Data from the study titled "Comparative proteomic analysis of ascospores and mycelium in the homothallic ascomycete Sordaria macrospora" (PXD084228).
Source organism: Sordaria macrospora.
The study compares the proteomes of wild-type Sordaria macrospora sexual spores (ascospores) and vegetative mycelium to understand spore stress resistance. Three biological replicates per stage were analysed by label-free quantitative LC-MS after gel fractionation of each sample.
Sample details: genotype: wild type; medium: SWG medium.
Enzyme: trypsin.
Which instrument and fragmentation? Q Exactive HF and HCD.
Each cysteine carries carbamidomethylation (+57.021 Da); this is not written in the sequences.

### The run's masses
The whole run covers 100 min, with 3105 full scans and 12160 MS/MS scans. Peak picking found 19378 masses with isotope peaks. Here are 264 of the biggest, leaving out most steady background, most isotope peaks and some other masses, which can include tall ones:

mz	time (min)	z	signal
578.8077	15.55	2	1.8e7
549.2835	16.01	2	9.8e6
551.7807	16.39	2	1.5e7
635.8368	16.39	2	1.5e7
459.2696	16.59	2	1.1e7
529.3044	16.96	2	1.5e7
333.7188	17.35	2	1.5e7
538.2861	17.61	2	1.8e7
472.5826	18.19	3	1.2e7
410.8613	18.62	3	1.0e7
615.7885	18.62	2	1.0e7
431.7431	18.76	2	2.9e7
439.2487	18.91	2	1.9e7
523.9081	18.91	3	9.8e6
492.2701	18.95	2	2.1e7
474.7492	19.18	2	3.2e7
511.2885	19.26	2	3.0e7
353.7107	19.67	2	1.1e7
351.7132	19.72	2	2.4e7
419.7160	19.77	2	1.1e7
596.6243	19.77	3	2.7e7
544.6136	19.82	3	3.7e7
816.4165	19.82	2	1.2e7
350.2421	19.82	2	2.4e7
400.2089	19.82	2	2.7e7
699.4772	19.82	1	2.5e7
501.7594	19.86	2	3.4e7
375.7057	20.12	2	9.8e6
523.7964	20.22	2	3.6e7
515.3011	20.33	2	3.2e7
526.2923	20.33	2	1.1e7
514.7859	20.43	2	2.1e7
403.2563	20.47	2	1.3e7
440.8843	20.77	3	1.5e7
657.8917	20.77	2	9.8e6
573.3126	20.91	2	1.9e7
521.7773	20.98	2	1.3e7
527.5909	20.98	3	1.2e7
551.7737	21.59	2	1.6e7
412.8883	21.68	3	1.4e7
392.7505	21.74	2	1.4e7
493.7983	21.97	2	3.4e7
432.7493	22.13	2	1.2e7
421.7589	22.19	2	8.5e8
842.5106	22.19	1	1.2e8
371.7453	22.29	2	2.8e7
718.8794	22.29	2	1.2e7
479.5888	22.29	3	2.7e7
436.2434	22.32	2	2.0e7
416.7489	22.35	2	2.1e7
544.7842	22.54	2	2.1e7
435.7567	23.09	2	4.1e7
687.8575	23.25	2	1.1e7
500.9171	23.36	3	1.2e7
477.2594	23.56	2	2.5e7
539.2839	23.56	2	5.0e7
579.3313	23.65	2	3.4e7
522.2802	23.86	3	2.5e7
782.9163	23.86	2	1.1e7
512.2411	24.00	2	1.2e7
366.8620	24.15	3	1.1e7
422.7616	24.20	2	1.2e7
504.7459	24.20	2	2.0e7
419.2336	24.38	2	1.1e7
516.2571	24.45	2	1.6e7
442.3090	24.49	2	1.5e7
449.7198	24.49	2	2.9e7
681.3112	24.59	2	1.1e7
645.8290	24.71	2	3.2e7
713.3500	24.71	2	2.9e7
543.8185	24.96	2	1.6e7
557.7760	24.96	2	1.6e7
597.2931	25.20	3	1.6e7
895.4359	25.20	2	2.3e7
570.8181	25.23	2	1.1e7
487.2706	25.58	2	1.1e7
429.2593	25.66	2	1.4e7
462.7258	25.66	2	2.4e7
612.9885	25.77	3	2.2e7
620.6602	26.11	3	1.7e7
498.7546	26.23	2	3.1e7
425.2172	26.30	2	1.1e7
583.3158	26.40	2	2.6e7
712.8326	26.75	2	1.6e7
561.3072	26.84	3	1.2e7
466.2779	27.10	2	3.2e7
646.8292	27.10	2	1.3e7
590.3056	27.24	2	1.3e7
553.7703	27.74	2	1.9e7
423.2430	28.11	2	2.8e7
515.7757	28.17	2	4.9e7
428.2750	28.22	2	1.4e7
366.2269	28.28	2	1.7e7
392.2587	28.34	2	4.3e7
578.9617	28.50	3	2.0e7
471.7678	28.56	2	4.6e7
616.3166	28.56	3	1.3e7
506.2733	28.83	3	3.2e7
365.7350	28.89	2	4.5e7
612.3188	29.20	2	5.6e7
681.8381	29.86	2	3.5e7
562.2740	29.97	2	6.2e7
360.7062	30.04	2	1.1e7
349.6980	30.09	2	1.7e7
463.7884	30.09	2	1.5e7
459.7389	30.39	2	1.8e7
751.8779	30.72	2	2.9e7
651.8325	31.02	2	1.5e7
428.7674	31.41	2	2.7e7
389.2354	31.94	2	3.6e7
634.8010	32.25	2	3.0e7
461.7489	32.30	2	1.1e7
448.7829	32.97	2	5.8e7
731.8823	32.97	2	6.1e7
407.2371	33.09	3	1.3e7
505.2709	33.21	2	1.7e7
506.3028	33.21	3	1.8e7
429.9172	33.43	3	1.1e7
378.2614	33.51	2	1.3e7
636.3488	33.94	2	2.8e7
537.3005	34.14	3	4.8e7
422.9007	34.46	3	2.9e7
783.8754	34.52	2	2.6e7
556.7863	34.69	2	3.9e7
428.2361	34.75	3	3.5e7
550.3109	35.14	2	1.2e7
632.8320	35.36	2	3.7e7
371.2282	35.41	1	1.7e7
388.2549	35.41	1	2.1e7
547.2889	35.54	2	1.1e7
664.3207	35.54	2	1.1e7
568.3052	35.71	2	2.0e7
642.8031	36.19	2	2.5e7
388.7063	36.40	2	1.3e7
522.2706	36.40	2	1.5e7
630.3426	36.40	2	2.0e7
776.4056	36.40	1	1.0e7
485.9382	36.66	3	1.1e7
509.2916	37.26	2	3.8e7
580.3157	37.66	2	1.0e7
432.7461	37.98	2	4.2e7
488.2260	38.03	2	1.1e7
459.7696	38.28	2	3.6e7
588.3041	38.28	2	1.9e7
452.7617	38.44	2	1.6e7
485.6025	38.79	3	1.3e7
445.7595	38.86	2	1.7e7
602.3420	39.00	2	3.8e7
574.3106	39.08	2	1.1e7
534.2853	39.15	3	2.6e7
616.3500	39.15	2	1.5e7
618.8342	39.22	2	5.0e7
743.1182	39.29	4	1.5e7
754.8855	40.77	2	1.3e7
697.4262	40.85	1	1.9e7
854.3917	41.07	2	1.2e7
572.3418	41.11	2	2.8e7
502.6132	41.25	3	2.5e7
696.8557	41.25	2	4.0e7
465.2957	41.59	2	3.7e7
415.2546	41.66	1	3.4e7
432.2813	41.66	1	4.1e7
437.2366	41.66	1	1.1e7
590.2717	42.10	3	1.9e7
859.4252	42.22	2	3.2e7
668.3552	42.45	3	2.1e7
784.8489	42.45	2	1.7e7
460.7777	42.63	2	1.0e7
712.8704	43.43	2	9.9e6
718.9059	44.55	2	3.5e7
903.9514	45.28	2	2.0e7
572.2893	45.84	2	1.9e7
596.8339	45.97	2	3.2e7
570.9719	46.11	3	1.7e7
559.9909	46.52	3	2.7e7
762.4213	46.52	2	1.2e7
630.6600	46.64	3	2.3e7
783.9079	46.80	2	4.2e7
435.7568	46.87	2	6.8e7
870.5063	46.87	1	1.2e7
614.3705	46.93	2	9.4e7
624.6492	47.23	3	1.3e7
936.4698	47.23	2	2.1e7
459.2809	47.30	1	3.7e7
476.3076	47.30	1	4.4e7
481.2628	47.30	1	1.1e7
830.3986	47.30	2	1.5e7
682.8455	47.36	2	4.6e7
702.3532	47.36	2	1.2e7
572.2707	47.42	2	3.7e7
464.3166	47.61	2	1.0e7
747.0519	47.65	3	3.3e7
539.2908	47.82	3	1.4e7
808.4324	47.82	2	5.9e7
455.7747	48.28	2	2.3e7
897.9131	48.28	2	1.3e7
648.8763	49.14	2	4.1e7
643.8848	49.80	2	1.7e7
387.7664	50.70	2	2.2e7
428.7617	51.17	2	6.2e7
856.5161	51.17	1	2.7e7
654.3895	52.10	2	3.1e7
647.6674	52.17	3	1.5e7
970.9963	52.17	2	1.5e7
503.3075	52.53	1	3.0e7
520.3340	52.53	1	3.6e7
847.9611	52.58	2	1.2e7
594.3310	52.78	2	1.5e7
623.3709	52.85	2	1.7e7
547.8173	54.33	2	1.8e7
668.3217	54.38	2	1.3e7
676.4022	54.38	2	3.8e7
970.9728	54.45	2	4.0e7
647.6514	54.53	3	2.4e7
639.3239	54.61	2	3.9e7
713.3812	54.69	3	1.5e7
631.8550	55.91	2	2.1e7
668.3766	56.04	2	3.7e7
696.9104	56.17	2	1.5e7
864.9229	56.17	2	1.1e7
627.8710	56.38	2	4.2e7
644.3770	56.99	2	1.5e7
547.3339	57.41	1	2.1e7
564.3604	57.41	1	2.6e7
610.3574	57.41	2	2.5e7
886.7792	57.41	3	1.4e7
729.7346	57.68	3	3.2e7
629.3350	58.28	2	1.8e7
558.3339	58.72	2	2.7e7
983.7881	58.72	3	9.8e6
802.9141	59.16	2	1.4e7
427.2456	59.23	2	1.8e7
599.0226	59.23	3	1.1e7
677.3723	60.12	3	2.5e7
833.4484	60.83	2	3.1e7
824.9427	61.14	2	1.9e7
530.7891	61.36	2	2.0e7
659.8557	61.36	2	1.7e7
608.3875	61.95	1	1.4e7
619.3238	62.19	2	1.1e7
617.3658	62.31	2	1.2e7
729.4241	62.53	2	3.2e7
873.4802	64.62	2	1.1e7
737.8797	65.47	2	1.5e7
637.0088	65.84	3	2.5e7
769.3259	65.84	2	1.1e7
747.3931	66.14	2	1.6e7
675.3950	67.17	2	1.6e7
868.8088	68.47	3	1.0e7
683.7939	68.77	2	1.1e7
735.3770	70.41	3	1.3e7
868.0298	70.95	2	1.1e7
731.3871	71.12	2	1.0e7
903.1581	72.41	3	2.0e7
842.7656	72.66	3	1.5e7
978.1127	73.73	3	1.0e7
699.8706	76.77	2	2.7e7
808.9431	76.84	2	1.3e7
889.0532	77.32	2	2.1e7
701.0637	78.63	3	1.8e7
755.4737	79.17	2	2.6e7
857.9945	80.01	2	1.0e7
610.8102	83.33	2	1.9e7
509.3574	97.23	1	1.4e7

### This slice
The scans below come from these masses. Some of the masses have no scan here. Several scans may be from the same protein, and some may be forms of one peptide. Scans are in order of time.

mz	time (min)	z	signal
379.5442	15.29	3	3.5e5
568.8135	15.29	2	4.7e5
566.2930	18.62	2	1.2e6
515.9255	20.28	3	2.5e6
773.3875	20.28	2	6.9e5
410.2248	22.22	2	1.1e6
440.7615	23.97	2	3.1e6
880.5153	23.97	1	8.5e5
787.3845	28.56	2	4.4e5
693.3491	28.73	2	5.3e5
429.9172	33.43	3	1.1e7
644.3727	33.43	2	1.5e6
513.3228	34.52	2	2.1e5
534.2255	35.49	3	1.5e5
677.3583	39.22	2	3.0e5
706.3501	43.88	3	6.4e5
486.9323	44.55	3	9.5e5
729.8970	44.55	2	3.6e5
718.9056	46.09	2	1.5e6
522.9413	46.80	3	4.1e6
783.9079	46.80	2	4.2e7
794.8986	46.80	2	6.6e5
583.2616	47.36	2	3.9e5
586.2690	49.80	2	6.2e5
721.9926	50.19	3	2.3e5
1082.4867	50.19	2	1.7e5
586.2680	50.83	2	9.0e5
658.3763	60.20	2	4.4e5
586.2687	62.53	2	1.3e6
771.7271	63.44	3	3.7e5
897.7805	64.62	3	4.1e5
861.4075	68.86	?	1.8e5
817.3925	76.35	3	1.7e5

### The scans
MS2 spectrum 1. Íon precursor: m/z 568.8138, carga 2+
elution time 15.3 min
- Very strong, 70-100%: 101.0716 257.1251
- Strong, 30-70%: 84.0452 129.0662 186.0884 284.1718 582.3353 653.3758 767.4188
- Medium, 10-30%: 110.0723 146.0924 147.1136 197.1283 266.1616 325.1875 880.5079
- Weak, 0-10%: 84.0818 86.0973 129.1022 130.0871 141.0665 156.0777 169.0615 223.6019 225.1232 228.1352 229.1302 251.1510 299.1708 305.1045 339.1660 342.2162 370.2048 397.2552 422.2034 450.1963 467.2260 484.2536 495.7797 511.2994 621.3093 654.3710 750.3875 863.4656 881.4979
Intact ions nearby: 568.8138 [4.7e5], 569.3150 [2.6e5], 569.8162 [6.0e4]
Assignment: AGQLNAANLHK (prob. 99%)
Labelled peaks:
mz,ion
147.1136,y1
284.1718,y2
397.2552,y3
511.2994,y4
582.3353,y5
653.3758,y6
767.4188,y7
880.5079,y8
129.0662,b2
257.1251,b3
370.2048,b4
484.2536,b5
129.1022,y1-H2O
130.0871,y1-NH3
266.1616,y2-H2O
750.3875,y7-NH3
863.4656,y8-NH3
467.2260,b5-NH3
101.0716,a2
229.1302,a3
342.2162,a4
186.0884,int. GQ
228.1352,int. LN
251.1510,int. LH
299.1708,int. GQL
84.0452,Imm-Q-NH3
84.0818,Imm-K-NH3
86.0973,Imm-L/I
110.0723,Imm-H

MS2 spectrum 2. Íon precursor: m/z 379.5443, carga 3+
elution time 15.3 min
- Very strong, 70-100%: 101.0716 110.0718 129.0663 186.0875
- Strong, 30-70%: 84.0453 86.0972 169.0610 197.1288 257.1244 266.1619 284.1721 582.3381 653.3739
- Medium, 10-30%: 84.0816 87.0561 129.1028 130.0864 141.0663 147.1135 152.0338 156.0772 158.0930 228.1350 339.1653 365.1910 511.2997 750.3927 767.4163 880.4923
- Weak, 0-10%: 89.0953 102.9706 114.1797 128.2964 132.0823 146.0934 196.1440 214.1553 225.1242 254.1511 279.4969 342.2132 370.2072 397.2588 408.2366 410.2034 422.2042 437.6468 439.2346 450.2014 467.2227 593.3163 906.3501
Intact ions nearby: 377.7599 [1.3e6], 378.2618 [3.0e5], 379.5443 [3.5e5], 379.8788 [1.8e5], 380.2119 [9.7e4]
The same neutral mass as scan 1, in a different charge state and at about the same time. Recurring here: that scan's y1, y2, y3, y4, y5, y6, y7 and y8.
Assignment: AGQLNAANLHK (prob. 99%)
Labelled peaks:
mz,ion
147.1135,y1
284.1721,y2
397.2588,y3
511.2997,y4
582.3381,y5
653.3739,y6
767.4163,y7
880.4923,y8
129.0663,b2
257.1244,b3
370.2072,b4
129.1028,y1-H2O
130.0864,y1-NH3
266.1619,y2-H2O
750.3927,y7-NH3
467.2227,b5-NH3
101.0716,a2
342.2132,a4
158.0930,int. GQ-CO
186.0875,int. GQ
228.1350,int. LN
365.1910,int. NLH
84.0453,Imm-Q-NH3
84.0816,Imm-K-NH3
86.0972,Imm-L/I
87.0561,Imm-N
110.0718,Imm-H

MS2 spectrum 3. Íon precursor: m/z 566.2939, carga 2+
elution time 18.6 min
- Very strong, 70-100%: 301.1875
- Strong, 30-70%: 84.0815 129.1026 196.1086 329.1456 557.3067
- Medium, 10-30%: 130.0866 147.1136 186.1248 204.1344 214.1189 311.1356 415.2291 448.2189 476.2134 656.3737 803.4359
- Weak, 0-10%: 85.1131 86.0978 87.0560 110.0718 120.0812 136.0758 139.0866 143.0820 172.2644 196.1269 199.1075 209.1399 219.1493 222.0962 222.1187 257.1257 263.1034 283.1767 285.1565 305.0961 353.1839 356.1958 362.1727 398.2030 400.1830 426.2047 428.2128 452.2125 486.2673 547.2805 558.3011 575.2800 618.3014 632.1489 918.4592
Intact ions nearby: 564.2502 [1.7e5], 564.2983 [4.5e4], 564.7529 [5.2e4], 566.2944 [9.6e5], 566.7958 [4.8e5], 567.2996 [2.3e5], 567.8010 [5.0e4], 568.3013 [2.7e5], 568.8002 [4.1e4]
Assignment: (+27.99)-GKDFVAANPGK (prob. 90%)
Labelled peaks:
mz,ion
147.1136,y1
204.1344,y2
301.1875,y3
415.2291,y4
486.2673,y5
557.3067,y6
656.3737,y7
803.4359,y8
918.4592,y9
214.1189,b2
329.1456,b3
476.2134,b4
575.2800,b5
129.1026,y1-H2O
130.0866,y1-NH3
283.1767,y3-H2O
398.2030,y4-NH3
196.1086,b2-H2O
311.1356,b3-H2O
186.1248,a2
448.2189,a4
143.0820,int. AA
257.1257,int. AAN
263.1034,int. DF
356.1958,int. VAAN
362.1727,int. DFV
84.0815,Imm-K-NH3
87.0560,Imm-N
120.0812,Imm-F

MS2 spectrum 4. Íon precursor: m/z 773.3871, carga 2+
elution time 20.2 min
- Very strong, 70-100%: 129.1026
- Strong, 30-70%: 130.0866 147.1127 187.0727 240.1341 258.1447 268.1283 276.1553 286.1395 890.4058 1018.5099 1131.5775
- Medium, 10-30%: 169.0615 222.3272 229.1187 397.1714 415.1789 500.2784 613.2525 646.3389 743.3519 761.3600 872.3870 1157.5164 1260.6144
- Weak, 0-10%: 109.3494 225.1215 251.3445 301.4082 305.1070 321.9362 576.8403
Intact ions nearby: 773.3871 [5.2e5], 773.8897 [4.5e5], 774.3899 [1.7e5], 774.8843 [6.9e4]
Assignment: EGVELKEDEQLEK (prob. 99%)
Labelled peaks:
mz,ion
147.1127,y1
276.1553,y2
646.3389,y5
761.3600,y6
890.4058,y7
1018.5099,y8
1131.5775,y9
1260.6144,y10
187.0727,b2
286.1395,b3
415.1789,b4
1157.5164,b10
129.1026,y1-H2O
130.0866,y1-NH3
500.2784,y4-NH3
743.3519,y6-H2O
872.3870,y7-H2O
169.0615,b2-H2O
268.1283,b3-H2O
397.1714,b4-H2O
258.1447,a3
229.1187,int. VE

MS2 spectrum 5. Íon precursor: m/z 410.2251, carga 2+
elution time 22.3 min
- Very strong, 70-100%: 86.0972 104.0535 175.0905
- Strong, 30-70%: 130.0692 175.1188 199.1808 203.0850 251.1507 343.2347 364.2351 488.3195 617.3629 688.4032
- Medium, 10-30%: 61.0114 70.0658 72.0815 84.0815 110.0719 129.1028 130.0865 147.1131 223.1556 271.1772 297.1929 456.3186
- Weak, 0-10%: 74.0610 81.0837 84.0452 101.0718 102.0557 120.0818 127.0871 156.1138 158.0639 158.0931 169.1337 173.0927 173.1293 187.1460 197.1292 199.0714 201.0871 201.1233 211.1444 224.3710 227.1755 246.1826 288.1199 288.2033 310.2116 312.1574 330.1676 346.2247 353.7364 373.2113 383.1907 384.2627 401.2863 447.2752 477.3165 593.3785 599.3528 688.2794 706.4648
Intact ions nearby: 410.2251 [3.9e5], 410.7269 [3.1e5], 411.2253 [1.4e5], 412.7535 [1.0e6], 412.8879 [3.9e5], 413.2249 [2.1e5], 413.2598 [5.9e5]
Assignment: MAESLLR (prob. 99%)
Labelled peaks:
mz,ion
175.1188,y1
288.2033,y2
401.2863,y3
488.3195,y4
617.3629,y5
688.4032,y6
203.0850,b2
158.0931,y1-NH3
271.1772,y2-NH3
384.2627,y3-NH3
599.3528,y5-H2O
175.0905,a2
173.0927,int. AE-CO
173.1293,int. SL-CO
201.0871,int. AE
201.1233,int. SL
288.1199,int. AES
312.1574,int. ESL-H2O
330.1676,int. ESL
84.0452,Imm-E-H2O
86.0972,Imm-L/I
102.0557,Imm-E
104.0535,Imm-M
Probable second peptide in the scan: LLHLPVK (2+), giving y1 147.1131, b2 227.1755, y2 246.1826, y3 343.2347, b3 364.2351, y4 456.3186, b4 477.3165, y5 593.3785, y6 706.4648

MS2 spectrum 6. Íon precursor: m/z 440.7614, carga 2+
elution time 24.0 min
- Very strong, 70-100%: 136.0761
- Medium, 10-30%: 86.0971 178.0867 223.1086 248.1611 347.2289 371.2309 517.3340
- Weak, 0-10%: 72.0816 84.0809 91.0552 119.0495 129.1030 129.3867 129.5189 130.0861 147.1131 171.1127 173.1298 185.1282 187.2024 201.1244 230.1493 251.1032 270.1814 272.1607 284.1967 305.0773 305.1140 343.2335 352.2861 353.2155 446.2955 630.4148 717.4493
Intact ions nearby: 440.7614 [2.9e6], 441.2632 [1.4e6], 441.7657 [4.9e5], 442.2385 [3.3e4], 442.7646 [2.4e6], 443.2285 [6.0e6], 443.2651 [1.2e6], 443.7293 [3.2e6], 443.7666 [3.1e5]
Assignment: YSIAVVTK (prob. 99%)
Labelled peaks:
mz,ion
147.1131,y1
248.1611,y2
347.2289,y3
446.2955,y4
517.3340,y5
630.4148,y6
717.4493,y7
251.1032,b2
129.1030,y1-H2O
130.0861,y1-NH3
230.1493,y2-H2O
223.1086,a2
171.1127,int. AV
173.1298,int. SI-CO
185.1282,int. IA
201.1244,int. SI
270.1814,int. AVV
272.1607,int. SIA
284.1967,int. IAV
371.2309,int. SIAV
72.0816,Imm-V
84.0809,Imm-K-NH3
86.0971,Imm-L/I
136.0761,Imm-Y

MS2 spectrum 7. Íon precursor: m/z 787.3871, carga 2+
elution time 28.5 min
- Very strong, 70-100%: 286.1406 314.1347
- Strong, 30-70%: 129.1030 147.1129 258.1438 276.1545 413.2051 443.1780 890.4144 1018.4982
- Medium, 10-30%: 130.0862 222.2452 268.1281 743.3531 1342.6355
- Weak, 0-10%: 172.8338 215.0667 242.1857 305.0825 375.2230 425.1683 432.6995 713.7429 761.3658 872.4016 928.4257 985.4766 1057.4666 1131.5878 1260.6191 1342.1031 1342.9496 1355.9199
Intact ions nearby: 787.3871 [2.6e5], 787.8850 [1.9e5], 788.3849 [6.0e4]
Against scan 4, this peptide measures about 28.00 Da heavier. Shared peaks include that scan's y1, y2, y6, y7, y8, y9 and y10. Moved by the same mass: that scan's b2 to 215.0667, b3 to 314.1347, b4 to 443.1780.
Assignment: (+27.99)-EGVELKEDEQLEK (prob. 90%)
Labelled peaks:
mz,ion
147.1129,y1
276.1545,y2
761.3658,y6
890.4144,y7
1018.4982,y8
1131.5878,y9
1260.6191,y10
215.0667,b2
314.1347,b3
443.1780,b4
928.4257,b8
1057.4666,b9
129.1030,y1-H2O
130.0862,y1-NH3
258.1438,y2-H2O
743.3531,y6-H2O
872.4016,y7-H2O
425.1683,b4-H2O
286.1406,a3
242.1857,int. LK

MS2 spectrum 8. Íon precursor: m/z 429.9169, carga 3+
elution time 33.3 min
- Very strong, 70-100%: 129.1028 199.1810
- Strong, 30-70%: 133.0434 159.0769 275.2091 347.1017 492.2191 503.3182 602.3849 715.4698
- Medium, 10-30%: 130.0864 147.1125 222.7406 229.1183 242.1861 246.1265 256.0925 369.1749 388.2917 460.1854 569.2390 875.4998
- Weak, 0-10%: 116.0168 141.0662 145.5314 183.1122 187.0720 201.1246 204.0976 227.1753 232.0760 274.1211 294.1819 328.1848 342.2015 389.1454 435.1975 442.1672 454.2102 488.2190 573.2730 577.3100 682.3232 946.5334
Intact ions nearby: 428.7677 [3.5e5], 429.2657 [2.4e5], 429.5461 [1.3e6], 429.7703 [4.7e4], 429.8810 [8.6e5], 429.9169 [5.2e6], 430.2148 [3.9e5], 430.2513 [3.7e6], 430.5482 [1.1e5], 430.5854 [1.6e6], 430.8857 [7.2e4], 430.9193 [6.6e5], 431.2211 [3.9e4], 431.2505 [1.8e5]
Assignment: LIDACLVDLKK (prob. 99%)
Labelled peaks:
mz,ion
147.1125,y1
275.2091,y2
388.2917,y3
503.3182,y4
602.3849,y5
715.4698,y6
875.4998,y7
946.5334,y8
227.1753,b2
342.2015,b3
573.2730,b5
129.1028,y1-H2O
130.0864,y1-NH3
199.1810,a2
328.1848,int. LVD
347.1017,int. DAC
460.1854,int. IDAC
488.2190,int. CLVD
133.0434,Imm-C(cam)

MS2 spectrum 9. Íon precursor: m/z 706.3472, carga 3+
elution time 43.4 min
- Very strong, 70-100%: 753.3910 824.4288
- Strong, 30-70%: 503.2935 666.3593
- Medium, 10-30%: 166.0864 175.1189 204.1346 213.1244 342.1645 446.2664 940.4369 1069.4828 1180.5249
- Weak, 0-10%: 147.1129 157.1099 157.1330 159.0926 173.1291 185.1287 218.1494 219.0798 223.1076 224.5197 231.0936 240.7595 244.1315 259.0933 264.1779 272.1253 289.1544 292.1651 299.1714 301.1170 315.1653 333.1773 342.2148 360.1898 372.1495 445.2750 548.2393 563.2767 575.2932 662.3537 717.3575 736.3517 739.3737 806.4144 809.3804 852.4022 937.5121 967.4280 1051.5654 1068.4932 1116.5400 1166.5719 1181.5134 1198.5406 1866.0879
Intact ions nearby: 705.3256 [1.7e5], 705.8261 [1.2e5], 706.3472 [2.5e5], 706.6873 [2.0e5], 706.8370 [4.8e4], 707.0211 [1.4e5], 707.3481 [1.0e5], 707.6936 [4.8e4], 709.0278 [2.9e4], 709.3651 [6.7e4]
Assignment: YKDGVVM(+15.99)AADNLASYGSLAR (prob. 90%)
Labelled peaks:
mz,ion
175.1189,y1
446.2664,y4
503.2935,y5
666.3593,y6
753.3910,y7
824.4288,y8
937.5121,y9
1051.5654,y10
1166.5719,y11
292.1651,b2
563.2767,b5
662.3537,b6
809.3804,b7
1180.5249,b11
157.1099,y1-H2O
342.2148,y3-NH3
736.3517,y7-NH3
806.4144,y8-H2O
157.1330,int. LA-CO
185.1287,int. LA
219.0798,int. M(+15.99)A
244.1315,int. KD
272.1253,int. DGV
299.1714,int. NLA
372.1495,int. AADN

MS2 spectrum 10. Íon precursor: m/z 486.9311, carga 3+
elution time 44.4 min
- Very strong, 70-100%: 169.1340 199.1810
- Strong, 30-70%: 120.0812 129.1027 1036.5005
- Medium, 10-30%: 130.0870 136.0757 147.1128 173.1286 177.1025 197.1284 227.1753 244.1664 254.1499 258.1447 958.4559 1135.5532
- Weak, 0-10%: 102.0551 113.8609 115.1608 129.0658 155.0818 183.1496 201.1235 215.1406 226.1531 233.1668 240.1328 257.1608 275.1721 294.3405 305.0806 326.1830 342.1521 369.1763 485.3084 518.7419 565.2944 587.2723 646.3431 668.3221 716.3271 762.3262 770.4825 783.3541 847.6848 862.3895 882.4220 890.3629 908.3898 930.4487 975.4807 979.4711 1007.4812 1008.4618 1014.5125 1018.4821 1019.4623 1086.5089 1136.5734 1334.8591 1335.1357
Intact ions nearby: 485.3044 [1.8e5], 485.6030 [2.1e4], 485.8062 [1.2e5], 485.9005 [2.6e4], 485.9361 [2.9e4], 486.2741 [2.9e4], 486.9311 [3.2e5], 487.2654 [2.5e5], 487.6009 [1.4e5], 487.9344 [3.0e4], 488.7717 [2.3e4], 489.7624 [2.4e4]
Assignment: ILPVGPVDEIEQK, carrying a sodium ion in place of a proton (+21.982 Da) at an undetermined site (prob. 90%)
Labelled peaks:
mz,ion
147.1128,y1
275.1721,y2
668.3221,y5
783.3541,y6
882.4220,y7
979.4711,y8
1036.5005,y9
518.7419,y9 2+
1135.5532,y10
227.1753,b2
129.1027,y1-H2O
130.0870,y1-NH3
257.1608,y2-H2O
258.1447,y2-NH3
1018.4821,y9-H2O
1019.4623,y9-NH3
199.1810,a2
254.1499,int. PVG
369.1763,int. GPVD
565.2944,int. PVGPVD
102.0551,Imm-E

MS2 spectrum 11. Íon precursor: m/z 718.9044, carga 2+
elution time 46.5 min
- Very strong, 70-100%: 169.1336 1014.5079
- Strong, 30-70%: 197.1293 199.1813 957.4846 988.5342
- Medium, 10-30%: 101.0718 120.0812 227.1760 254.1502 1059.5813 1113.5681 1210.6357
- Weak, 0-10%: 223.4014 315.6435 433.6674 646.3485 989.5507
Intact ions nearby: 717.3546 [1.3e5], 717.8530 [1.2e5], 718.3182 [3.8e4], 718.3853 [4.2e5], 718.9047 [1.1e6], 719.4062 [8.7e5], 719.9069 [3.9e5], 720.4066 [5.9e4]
Against scan 10, this peptide measures about 21.98 Da lighter. Shared peaks include scan 10's b2. Shifted by that mass: scan 10's y5 to 646.3485, y8 to 957.4846, y9 to 1014.5079, y10 to 1113.5681.
Assignment: ILPVGPVDEIEQK (prob. 90%)
Labelled peaks:
mz,ion
646.3485,y5
957.4846,y8
1014.5079,y9
1113.5681,y10
1210.6357,y11
227.1760,b2
199.1813,a2
254.1502,int. PVG
101.0718,Imm-Q

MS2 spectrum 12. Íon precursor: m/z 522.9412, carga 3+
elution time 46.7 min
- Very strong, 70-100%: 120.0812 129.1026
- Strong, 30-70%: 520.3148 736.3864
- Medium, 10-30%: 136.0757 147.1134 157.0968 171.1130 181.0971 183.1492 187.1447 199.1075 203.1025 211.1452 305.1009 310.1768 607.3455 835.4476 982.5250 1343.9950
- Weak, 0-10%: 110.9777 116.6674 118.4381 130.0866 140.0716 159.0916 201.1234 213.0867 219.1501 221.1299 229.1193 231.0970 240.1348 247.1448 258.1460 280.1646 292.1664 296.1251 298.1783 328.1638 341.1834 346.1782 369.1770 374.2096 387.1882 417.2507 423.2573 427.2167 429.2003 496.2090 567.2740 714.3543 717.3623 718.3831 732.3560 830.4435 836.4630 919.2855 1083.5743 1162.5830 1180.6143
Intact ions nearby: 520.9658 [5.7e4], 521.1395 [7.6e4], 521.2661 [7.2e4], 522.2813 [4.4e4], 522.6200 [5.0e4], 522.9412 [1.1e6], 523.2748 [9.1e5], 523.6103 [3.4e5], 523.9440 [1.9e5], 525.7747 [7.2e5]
Assignment: GVTEPTFVESPLYK (prob. 99%)
Labelled peaks:
mz,ion
147.1134,y1
310.1768,y2
423.2573,y3
520.3148,y4
607.3455,y5
736.3864,y6
835.4476,y7
982.5250,y8
1083.5743,y9
1180.6143,y10
157.0968,b2
258.1460,b3
387.1882,b4
732.3560,b7
130.0866,y1-NH3
292.1664,y2-H2O
718.3831,y6-H2O
240.1348,b3-H2O
369.1770,b4-H2O
567.2740,b6-H2O
714.3543,b7-H2O
129.1026,a2
171.1130,int. PT-CO
181.0971,int. PT-H2O
183.1492,int. PL-CO
199.1075,int. PT
201.1234,int. VT
203.1025,int. TE-CO
211.1452,int. PL
213.0867,int. TE-H2O
219.1501,int. FV-CO
229.1193,int. VE
231.0970,int. TE
247.1448,int. FV
280.1646,int. SPL-H2O
298.1783,int. SPL
328.1638,int. PTF-H2O
346.1782,int. PTF
374.2096,int. PLY
427.2167,int. VTEP
429.2003,int. TEPT
120.0812,Imm-F
136.0757,Imm-Y

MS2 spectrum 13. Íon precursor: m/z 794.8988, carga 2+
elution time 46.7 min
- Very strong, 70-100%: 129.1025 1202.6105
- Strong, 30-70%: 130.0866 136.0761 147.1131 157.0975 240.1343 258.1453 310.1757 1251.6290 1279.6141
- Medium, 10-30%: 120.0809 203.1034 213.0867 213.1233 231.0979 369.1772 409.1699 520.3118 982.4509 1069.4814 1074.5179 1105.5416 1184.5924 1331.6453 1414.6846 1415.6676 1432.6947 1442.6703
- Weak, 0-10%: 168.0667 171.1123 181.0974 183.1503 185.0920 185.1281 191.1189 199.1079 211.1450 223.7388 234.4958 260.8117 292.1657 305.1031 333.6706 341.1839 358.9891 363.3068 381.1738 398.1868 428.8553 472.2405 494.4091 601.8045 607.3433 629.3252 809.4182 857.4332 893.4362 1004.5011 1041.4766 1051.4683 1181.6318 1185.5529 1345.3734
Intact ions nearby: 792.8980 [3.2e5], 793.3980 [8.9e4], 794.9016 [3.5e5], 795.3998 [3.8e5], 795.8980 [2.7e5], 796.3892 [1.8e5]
Compared with scan 12, this peptide measures about 21.98 Da heavier. Recurring here: scan 12's b2, b3, y1, y2, y4 and y5. Shifted by that mass: scan 12's y7 to 857.4332, y8 to 1004.5011, y9 to 1105.5416, y10 to 1202.6105.
Assignment: GVTEPTFVESPLYK with a sodium ion in place of a proton (+21.982 Da); the site is not settled (prob. 90%)
Labelled peaks:
mz,ion
147.1131,y1
310.1757,y2
520.3118,y4
607.3433,y5
857.4332,y7
1004.5011,y8
1105.5416,y9
1202.6105,y10
601.8045,y10 2+
1331.6453,y11
1432.6947,y12
157.0975,b2
258.1453,b3
982.4509,b9
1069.4814,b10
1279.6141,b12
1442.6703,b13
130.0866,y1-NH3
292.1657,y2-H2O
1184.5924,y10-H2O
1414.6846,y12-H2O
1415.6676,y12-NH3
240.1343,b3-H2O
369.1772,b4-H2O
1051.4683,b10-H2O
129.1025,a2
171.1123,int. PT-CO
181.0974,int. PT-H2O
183.1503,int. PL-CO
185.0920,int. SP
199.1079,int. PT
203.1034,int. TE-CO
211.1450,int. PL
213.0867,int. TE-H2O
231.0979,int. TE
120.0809,Imm-F
136.0761,Imm-Y

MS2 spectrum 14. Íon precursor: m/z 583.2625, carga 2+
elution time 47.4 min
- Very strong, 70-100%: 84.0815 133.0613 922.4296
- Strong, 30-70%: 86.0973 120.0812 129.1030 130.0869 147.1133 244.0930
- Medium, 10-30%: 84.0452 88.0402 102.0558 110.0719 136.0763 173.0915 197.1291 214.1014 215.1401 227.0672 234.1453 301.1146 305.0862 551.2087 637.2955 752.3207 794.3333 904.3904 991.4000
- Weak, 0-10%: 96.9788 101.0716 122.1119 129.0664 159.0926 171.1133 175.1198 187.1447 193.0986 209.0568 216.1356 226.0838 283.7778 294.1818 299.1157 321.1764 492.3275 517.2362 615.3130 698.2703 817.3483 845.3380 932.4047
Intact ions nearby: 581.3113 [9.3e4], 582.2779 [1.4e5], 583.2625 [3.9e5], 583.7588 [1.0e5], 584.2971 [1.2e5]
Assignment: DQGIDFFSSK and a sodium ion in place of a proton (+21.982 Da), position not fixed by the fragments (prob. 90%)
Labelled peaks:
mz,ion
147.1133,y1
234.1453,y2
321.1764,y3
615.3130,y5
752.3207,y6
922.4296,y8
244.0930,b2
301.1146,b3
551.2087,b5
698.2703,b6
845.3380,b7
129.1030,y1-H2O
130.0869,y1-NH3
216.1356,y2-H2O
517.2362,y9-NH3 2+
226.0838,b2-H2O
227.0672,b2-NH3
88.0402,a1
817.3483,a7
171.1133,int. GI
84.0452,Imm-Q-NH3
84.0815,Imm-K-NH3
86.0973,Imm-L/I
101.0716,Imm-Q
120.0812,Imm-F

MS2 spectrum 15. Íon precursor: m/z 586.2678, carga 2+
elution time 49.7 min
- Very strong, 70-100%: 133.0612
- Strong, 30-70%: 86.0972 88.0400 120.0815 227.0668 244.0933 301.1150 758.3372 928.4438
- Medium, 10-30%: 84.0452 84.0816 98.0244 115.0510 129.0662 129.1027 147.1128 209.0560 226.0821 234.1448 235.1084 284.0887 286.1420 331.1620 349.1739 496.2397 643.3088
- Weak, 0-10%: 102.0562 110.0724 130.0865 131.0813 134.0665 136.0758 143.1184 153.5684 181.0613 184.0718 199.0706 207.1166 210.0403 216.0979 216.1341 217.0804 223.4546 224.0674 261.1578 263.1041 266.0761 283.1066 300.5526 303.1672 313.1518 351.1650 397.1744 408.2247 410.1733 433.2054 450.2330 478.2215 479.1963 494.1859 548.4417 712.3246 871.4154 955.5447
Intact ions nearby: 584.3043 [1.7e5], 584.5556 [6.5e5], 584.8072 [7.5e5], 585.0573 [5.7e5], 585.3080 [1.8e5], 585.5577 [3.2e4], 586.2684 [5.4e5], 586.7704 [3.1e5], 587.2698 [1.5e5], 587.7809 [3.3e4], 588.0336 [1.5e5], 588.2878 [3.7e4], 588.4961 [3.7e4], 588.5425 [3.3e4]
Relative to scan 14, the neutral mass is about 6.01 Da heavier. Shared peaks include that scan's b2, b3, y1 and y2. Shifted by that mass: that scan's y6 to 758.3372, y8 to 928.4438.
Assignment: DQGIDFFS(+27.99)SK (prob. 90%)
Labelled peaks:
mz,ion
147.1128,y1
234.1448,y2
349.1739,y3
496.2397,y4
643.3088,y5
758.3372,y6
871.4154,y7
928.4438,y8
244.0933,b2
301.1150,b3
129.1027,y1-H2O
130.0865,y1-NH3
216.1341,y2-H2O
331.1620,y3-H2O
313.1518,y5-H2O 2+
226.0821,b2-H2O
227.0668,b2-NH3
283.1066,b3-H2O
284.0887,b3-NH3
397.1744,b4-NH3
88.0400,a1
216.0979,a2
235.1084,int. DF-CO
263.1041,int. DF
286.1420,int. GID
410.1733,int. DFF
433.2054,int. GIDF
84.0452,Imm-Q-NH3
84.0816,Imm-K-NH3
86.0972,Imm-L/I
120.0815,Imm-F

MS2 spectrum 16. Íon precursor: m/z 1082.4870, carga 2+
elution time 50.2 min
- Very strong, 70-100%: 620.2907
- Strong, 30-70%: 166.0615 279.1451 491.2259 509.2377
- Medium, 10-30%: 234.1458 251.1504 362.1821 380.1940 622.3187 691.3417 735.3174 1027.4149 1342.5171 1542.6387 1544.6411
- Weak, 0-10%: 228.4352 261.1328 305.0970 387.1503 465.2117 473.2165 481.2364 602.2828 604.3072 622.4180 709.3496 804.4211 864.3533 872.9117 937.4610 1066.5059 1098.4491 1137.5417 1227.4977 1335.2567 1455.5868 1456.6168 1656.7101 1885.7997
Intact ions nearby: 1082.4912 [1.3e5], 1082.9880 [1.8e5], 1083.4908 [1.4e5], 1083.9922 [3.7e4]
Assignment: (+27.99)-HLTELSIDEAYEDPSSDSK (prob. 90%)
Labelled peaks:
mz,ion
234.1458,y2
620.2907,y6
735.3174,y7
864.3533,y8
1027.4149,y9
1098.4491,y10
1227.4977,y11
1342.5171,y12
1455.5868,y13
1542.6387,y14
1885.7997,y17
166.0615,b1
279.1451,b2
380.1940,b3
509.2377,b4
622.3187,b5
709.3496,b6
937.4610,b8
1066.5059,b9
1137.5417,b10
602.2828,y6-H2O
261.1328,b2-H2O
362.1821,b3-H2O
491.2259,b4-H2O
604.3072,b5-H2O
691.3417,b6-H2O
804.4211,b7-H2O
251.1504,a2
481.2364,a4
387.1503,int. DPSS

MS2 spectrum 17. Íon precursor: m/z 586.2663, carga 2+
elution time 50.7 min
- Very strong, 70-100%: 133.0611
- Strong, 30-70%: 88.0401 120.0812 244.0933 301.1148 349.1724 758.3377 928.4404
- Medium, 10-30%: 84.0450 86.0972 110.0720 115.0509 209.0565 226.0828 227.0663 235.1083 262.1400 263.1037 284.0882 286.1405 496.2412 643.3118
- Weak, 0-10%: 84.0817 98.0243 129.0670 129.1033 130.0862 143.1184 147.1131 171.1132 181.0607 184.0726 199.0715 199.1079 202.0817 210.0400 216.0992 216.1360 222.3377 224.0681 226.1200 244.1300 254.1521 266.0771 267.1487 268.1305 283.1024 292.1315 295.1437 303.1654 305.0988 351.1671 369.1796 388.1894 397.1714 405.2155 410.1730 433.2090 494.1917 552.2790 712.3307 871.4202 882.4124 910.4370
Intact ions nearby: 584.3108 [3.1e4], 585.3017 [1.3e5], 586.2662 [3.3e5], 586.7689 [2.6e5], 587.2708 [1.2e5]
The same precursor as scan 15. A modification may sit on another residue here, which would move the fragments between the two sites. Shared peaks include that scan's b3, y1, y3, y4, y5, y6, y7 and y8.
Assignment: DQGIDFFSS(+27.99)K (prob. 90%)
Labelled peaks:
mz,ion
147.1131,y1
262.1400,y2
349.1724,y3
496.2412,y4
643.3118,y5
758.3377,y6
871.4202,y7
928.4404,y8
244.0933,b2
301.1148,b3
129.1033,y1-H2O
130.0862,y1-NH3
244.1300,y2-H2O
910.4370,y8-H2O
226.0828,b2-H2O
227.0663,b2-NH3
283.1024,b3-H2O
284.0882,b3-NH3
397.1714,b4-NH3
88.0401,a1
216.0992,a2
143.1184,int. GI-CO
171.1132,int. GI
235.1083,int. FS
263.1037,int. DF
267.1487,int. FF-CO
286.1405,int. GID
295.1437,int. FF
410.1730,int. DFF
433.2090,int. GIDF
84.0450,Imm-Q-NH3
84.0817,Imm-K-NH3
86.0972,Imm-L/I
120.0812,Imm-F

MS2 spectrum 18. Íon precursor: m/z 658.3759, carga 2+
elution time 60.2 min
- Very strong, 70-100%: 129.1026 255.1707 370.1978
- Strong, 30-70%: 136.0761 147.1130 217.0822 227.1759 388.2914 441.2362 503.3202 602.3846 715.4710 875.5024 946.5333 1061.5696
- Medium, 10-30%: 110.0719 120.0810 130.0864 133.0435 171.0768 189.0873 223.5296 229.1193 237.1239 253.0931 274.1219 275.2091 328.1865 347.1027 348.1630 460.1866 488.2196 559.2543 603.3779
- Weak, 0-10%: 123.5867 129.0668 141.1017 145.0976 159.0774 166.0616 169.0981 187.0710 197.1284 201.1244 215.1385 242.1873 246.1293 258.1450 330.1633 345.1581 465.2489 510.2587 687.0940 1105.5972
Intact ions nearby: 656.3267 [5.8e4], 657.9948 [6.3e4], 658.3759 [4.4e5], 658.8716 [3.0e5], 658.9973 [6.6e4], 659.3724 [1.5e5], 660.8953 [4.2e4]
Against scan 8, this peptide measures about 28.01 Da heavier. The peaks in common include that scan's y1, y2, y3, y4, y5, y6, y7 and y8.
Assignment: (+27.99)-LIDACLVDLKK (prob. 90%)
Labelled peaks:
mz,ion
147.1130,y1
275.2091,y2
388.2914,y3
503.3202,y4
602.3846,y5
715.4710,y6
875.5024,y7
946.5333,y8
1061.5696,y9
255.1707,b2
370.1978,b3
441.2362,b4
129.1026,y1-H2O
130.0864,y1-NH3
227.1759,a2
159.0774,int. DA-CO
187.0710,int. DA
201.1244,int. ID-CO
229.1193,int. ID
242.1873,int. LK
246.1293,int. CL-CO
274.1219,int. CL
328.1865,int. LVD
345.1581,int. ACL
347.1027,int. DAC
460.1866,int. IDAC
488.2196,int. CLVD
133.0435,Imm-C(cam)

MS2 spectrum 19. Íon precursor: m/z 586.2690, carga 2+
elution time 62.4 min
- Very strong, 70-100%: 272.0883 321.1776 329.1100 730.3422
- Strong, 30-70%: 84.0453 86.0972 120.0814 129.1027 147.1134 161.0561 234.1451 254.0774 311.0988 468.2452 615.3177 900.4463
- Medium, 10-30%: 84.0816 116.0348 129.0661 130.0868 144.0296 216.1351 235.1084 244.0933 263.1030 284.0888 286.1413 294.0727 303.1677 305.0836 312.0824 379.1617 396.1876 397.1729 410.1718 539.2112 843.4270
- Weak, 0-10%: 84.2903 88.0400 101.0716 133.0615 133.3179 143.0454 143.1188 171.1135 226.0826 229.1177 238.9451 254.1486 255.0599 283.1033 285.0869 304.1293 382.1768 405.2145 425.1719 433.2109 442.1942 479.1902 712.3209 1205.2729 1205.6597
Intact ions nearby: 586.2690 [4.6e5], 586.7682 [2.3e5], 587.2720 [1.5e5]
Compared with scan 14, the neutral mass is about 6.01 Da heavier. Shared peaks include that scan's y1, y2, y3 and y5.
Assignment: (+27.99)-DQGIDFFSSK (prob. 70%)
Labelled peaks:
mz,ion
147.1134,y1
234.1451,y2
321.1776,y3
468.2452,y4
615.3177,y5
730.3422,y6
843.4270,y7
900.4463,y8
144.0296,b1
272.0883,b2
329.1100,b3
442.1942,b4
129.1027,y1-H2O
130.0868,y1-NH3
216.1351,y2-H2O
303.1677,y3-H2O
254.0774,b2-H2O
255.0599,b2-NH3
311.0988,b3-H2O
312.0824,b3-NH3
425.1719,b4-NH3
539.2112,b5-H2O
116.0348,a1
244.0933,a2
143.1188,int. GI-CO
171.1135,int. GI
229.1177,int. ID
235.1084,int. FS
263.1030,int. DF
286.1413,int. GID
382.1768,int. FFS
410.1718,int. DFF
433.2109,int. GIDF
84.0453,Imm-Q-NH3
84.0816,Imm-K-NH3
86.0972,Imm-L/I
88.0400,Imm-D
101.0716,Imm-Q
120.0814,Imm-F

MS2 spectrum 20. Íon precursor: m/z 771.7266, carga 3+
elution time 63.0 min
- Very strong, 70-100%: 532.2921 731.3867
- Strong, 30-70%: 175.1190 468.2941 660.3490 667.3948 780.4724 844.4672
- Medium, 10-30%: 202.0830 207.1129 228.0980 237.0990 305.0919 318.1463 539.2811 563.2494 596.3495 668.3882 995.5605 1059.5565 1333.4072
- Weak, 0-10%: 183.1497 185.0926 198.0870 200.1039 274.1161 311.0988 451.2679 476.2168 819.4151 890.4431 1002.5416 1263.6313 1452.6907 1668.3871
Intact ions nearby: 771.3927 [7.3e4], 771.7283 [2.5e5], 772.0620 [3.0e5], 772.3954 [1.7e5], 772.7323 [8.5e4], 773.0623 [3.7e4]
Assignment: GTSFTSPSLATGFGSALAQPIM(+15.99)R (prob. 90%)
Labelled peaks:
mz,ion
175.1190,y1
532.2921,y4
660.3490,y5
731.3867,y6
844.4672,y7
1002.5416,y9
1059.5565,y10
468.2941,y4-CH4SO
596.3495,y5-CH4SO
780.4724,y7-CH4SO
995.5605,y10-CH4SO
228.0980,b3-H2O
476.2168,b5-H2O
563.2494,b6-H2O
185.0926,int. SP
200.1039,int. AQ

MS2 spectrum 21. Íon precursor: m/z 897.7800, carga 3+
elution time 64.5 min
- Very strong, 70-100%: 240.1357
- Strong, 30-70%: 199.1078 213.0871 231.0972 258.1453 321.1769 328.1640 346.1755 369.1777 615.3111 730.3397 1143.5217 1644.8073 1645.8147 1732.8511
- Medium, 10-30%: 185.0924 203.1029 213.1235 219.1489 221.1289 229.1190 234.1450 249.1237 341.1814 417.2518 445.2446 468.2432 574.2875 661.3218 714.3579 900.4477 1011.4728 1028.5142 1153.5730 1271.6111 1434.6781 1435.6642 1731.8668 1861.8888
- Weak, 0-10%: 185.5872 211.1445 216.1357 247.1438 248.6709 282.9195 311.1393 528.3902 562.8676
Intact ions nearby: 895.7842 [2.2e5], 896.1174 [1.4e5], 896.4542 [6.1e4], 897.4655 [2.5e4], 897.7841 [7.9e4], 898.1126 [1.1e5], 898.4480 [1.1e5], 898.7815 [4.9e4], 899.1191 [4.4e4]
Relative to scan 12, the neutral mass is about 1124.52 Da heavier. Shared peaks include scan 12's b3. Shifted by that mass: scan 12's y1 to 1271.6111 (y11 here), y2 to 1434.6781 (y12 here), y4 to 1644.8073 (y14 here), y5 to 1731.8668 (y15 here).
Assignment: GVTEPTFVESPLYKDQGIDFFSSK (prob. 99%)
Labelled peaks:
mz,ion
234.1450,y2
321.1769,y3
468.2432,y4
615.3111,y5
730.3397,y6
900.4477,y8
1028.5142,y9
1143.5217,y10
1271.6111,y11
1434.6781,y12
1644.8073,y14
1731.8668,y15
258.1453,b3
216.1357,y2-H2O
1011.4728,y9-NH3
240.1357,b3-H2O
369.1777,b4-H2O
714.3579,b7-H2O
1645.8147,b15-H2O
185.0924,int. SP
199.1078,int. PT
203.1029,int. TE-CO
211.1445,int. PL
213.0871,int. TE-H2O
219.1489,int. FV-CO
221.1289,int. TF-CO
229.1190,int. VE
231.0972,int. TE
247.1438,int. FV
249.1237,int. TF
328.1640,int. PTF-H2O
346.1755,int. PTF
445.2446,int. PTFV
574.2875,int. PTFVE
661.3218,int. PTFVES

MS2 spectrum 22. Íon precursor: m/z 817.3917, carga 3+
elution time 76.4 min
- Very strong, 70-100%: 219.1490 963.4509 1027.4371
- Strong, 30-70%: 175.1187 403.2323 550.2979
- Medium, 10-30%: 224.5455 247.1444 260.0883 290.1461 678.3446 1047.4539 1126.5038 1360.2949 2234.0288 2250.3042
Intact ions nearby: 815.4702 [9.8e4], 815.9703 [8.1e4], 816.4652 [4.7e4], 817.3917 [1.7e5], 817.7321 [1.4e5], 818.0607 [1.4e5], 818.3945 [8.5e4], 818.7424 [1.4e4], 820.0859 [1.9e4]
Assignment: VFLDSSVIGFSGDVSDM(+15.99)QFLDR (prob. 90%)
Labelled peaks:
mz,ion
175.1187,y1
290.1461,y2
403.2323,y3
550.2979,y4
678.3446,y5
1027.4371,y8
1126.5038,y9
247.1444,b2
963.4509,y8-CH4SO
219.1490,a2
260.0883,int. SGD

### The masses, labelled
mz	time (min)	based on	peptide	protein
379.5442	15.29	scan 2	AGQLNAANLHK	Proteasome subunit beta (A0A8S9A878)
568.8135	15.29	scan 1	AGQLNAANLHK	Proteasome subunit beta (A0A8S9A878)
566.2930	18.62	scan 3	(+27.99)-GKDFVAANPGK	Malate dehydrogenase (A0A8S8ZBS2)
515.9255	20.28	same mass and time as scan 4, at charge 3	EGVELKEDEQLEK	Proteasome subunit beta (A0A8S9A878)
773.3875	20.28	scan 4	EGVELKEDEQLEK	Proteasome subunit beta (A0A8S9A878)
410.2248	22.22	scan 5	MAESLLR	Malate dehydrogenase (A0A8S8ZBS2)
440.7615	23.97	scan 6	YSIAVVTK	Proteasome subunit beta (A0A8S9A878)
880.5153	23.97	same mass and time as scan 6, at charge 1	YSIAVVTK	Proteasome subunit beta (A0A8S9A878)
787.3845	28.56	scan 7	(+27.99)-EGVELKEDEQLEK	Proteasome subunit beta (A0A8S9A878)
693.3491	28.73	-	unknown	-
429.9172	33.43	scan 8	LIDACLVDLKK	Malate dehydrogenase (A0A8S8ZBS2)
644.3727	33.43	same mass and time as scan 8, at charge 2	LIDACLVDLKK	Malate dehydrogenase (A0A8S8ZBS2)
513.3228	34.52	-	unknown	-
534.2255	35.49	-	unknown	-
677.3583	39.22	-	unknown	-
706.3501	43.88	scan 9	YKDGVVM(+15.99)AADNLASYGSLAR	Proteasome subunit beta (A0A8S9A878)
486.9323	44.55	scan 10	ILPVGPVDEIEQK + a sodium ion in place of a proton (+21.982 Da) (site open)	Malate dehydrogenase (A0A8S8ZBS2)
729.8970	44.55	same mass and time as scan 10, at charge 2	ILPVGPVDEIEQK plus a sodium ion in place of a proton (+21.982 Da), site not determined	Malate dehydrogenase (A0A8S8ZBS2)
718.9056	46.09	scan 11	ILPVGPVDEIEQK	Malate dehydrogenase (A0A8S8ZBS2)
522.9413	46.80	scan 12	GVTEPTFVESPLYK	Malate dehydrogenase (A0A8S8ZBS2)
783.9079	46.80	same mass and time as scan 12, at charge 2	GVTEPTFVESPLYK	Malate dehydrogenase (A0A8S8ZBS2)
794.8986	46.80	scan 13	GVTEPTFVESPLYK with a sodium ion in place of a proton (+21.982 Da) (unlocalised)	Malate dehydrogenase (A0A8S8ZBS2)
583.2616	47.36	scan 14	DQGIDFFSSK, carrying a sodium ion in place of a proton (+21.982 Da) at an undetermined site	Malate dehydrogenase (A0A8S8ZBS2)
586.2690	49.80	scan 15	DQGIDFFS(+27.99)SK	Malate dehydrogenase (A0A8S8ZBS2)
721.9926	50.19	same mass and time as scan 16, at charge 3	(+27.99)-HLTELSIDEAYEDPSSDSK	Proteasome subunit beta (A0A8S9A878)
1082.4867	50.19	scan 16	(+27.99)-HLTELSIDEAYEDPSSDSK	Proteasome subunit beta (A0A8S9A878)
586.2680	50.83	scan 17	DQGIDFFSS(+27.99)K	Malate dehydrogenase (A0A8S8ZBS2)
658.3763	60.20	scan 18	(+27.99)-LIDACLVDLKK	Malate dehydrogenase (A0A8S8ZBS2)
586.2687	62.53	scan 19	(+27.99)-DQGIDFFSSK (uncertain)	Malate dehydrogenase (A0A8S8ZBS2), if the peptide is right
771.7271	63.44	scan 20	GTSFTSPSLATGFGSALAQPIM(+15.99)R	Proteasome subunit beta (A0A8S9A878)
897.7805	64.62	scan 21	GVTEPTFVESPLYKDQGIDFFSSK	Malate dehydrogenase (A0A8S8ZBS2)
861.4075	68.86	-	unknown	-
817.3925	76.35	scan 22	VFLDSSVIGFSGDVSDM(+15.99)QFLDR	Proteasome subunit beta (A0A8S9A878)

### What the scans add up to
- Scans 1, 2, 4, 6, 7, 9, 16, 20 and 22: 7 peptides of Proteasome subunit beta (SMACR_00313, A0A8S9A878). These scans cover residues 48-67, 76-127, 167-189 and 228-248 of its 265 residues.
- Scans 3, 5, 8, 10, 11, 12, 13, 14, 15, 17, 18 and 21: 7 peptides of Malate dehydrogenase (SMACR_08400, A0A8S8ZBS2). These scans cover residues 250-256, 263-286, 297-320 and 325-335 of its 335 residues. Scan 19 may belong here too.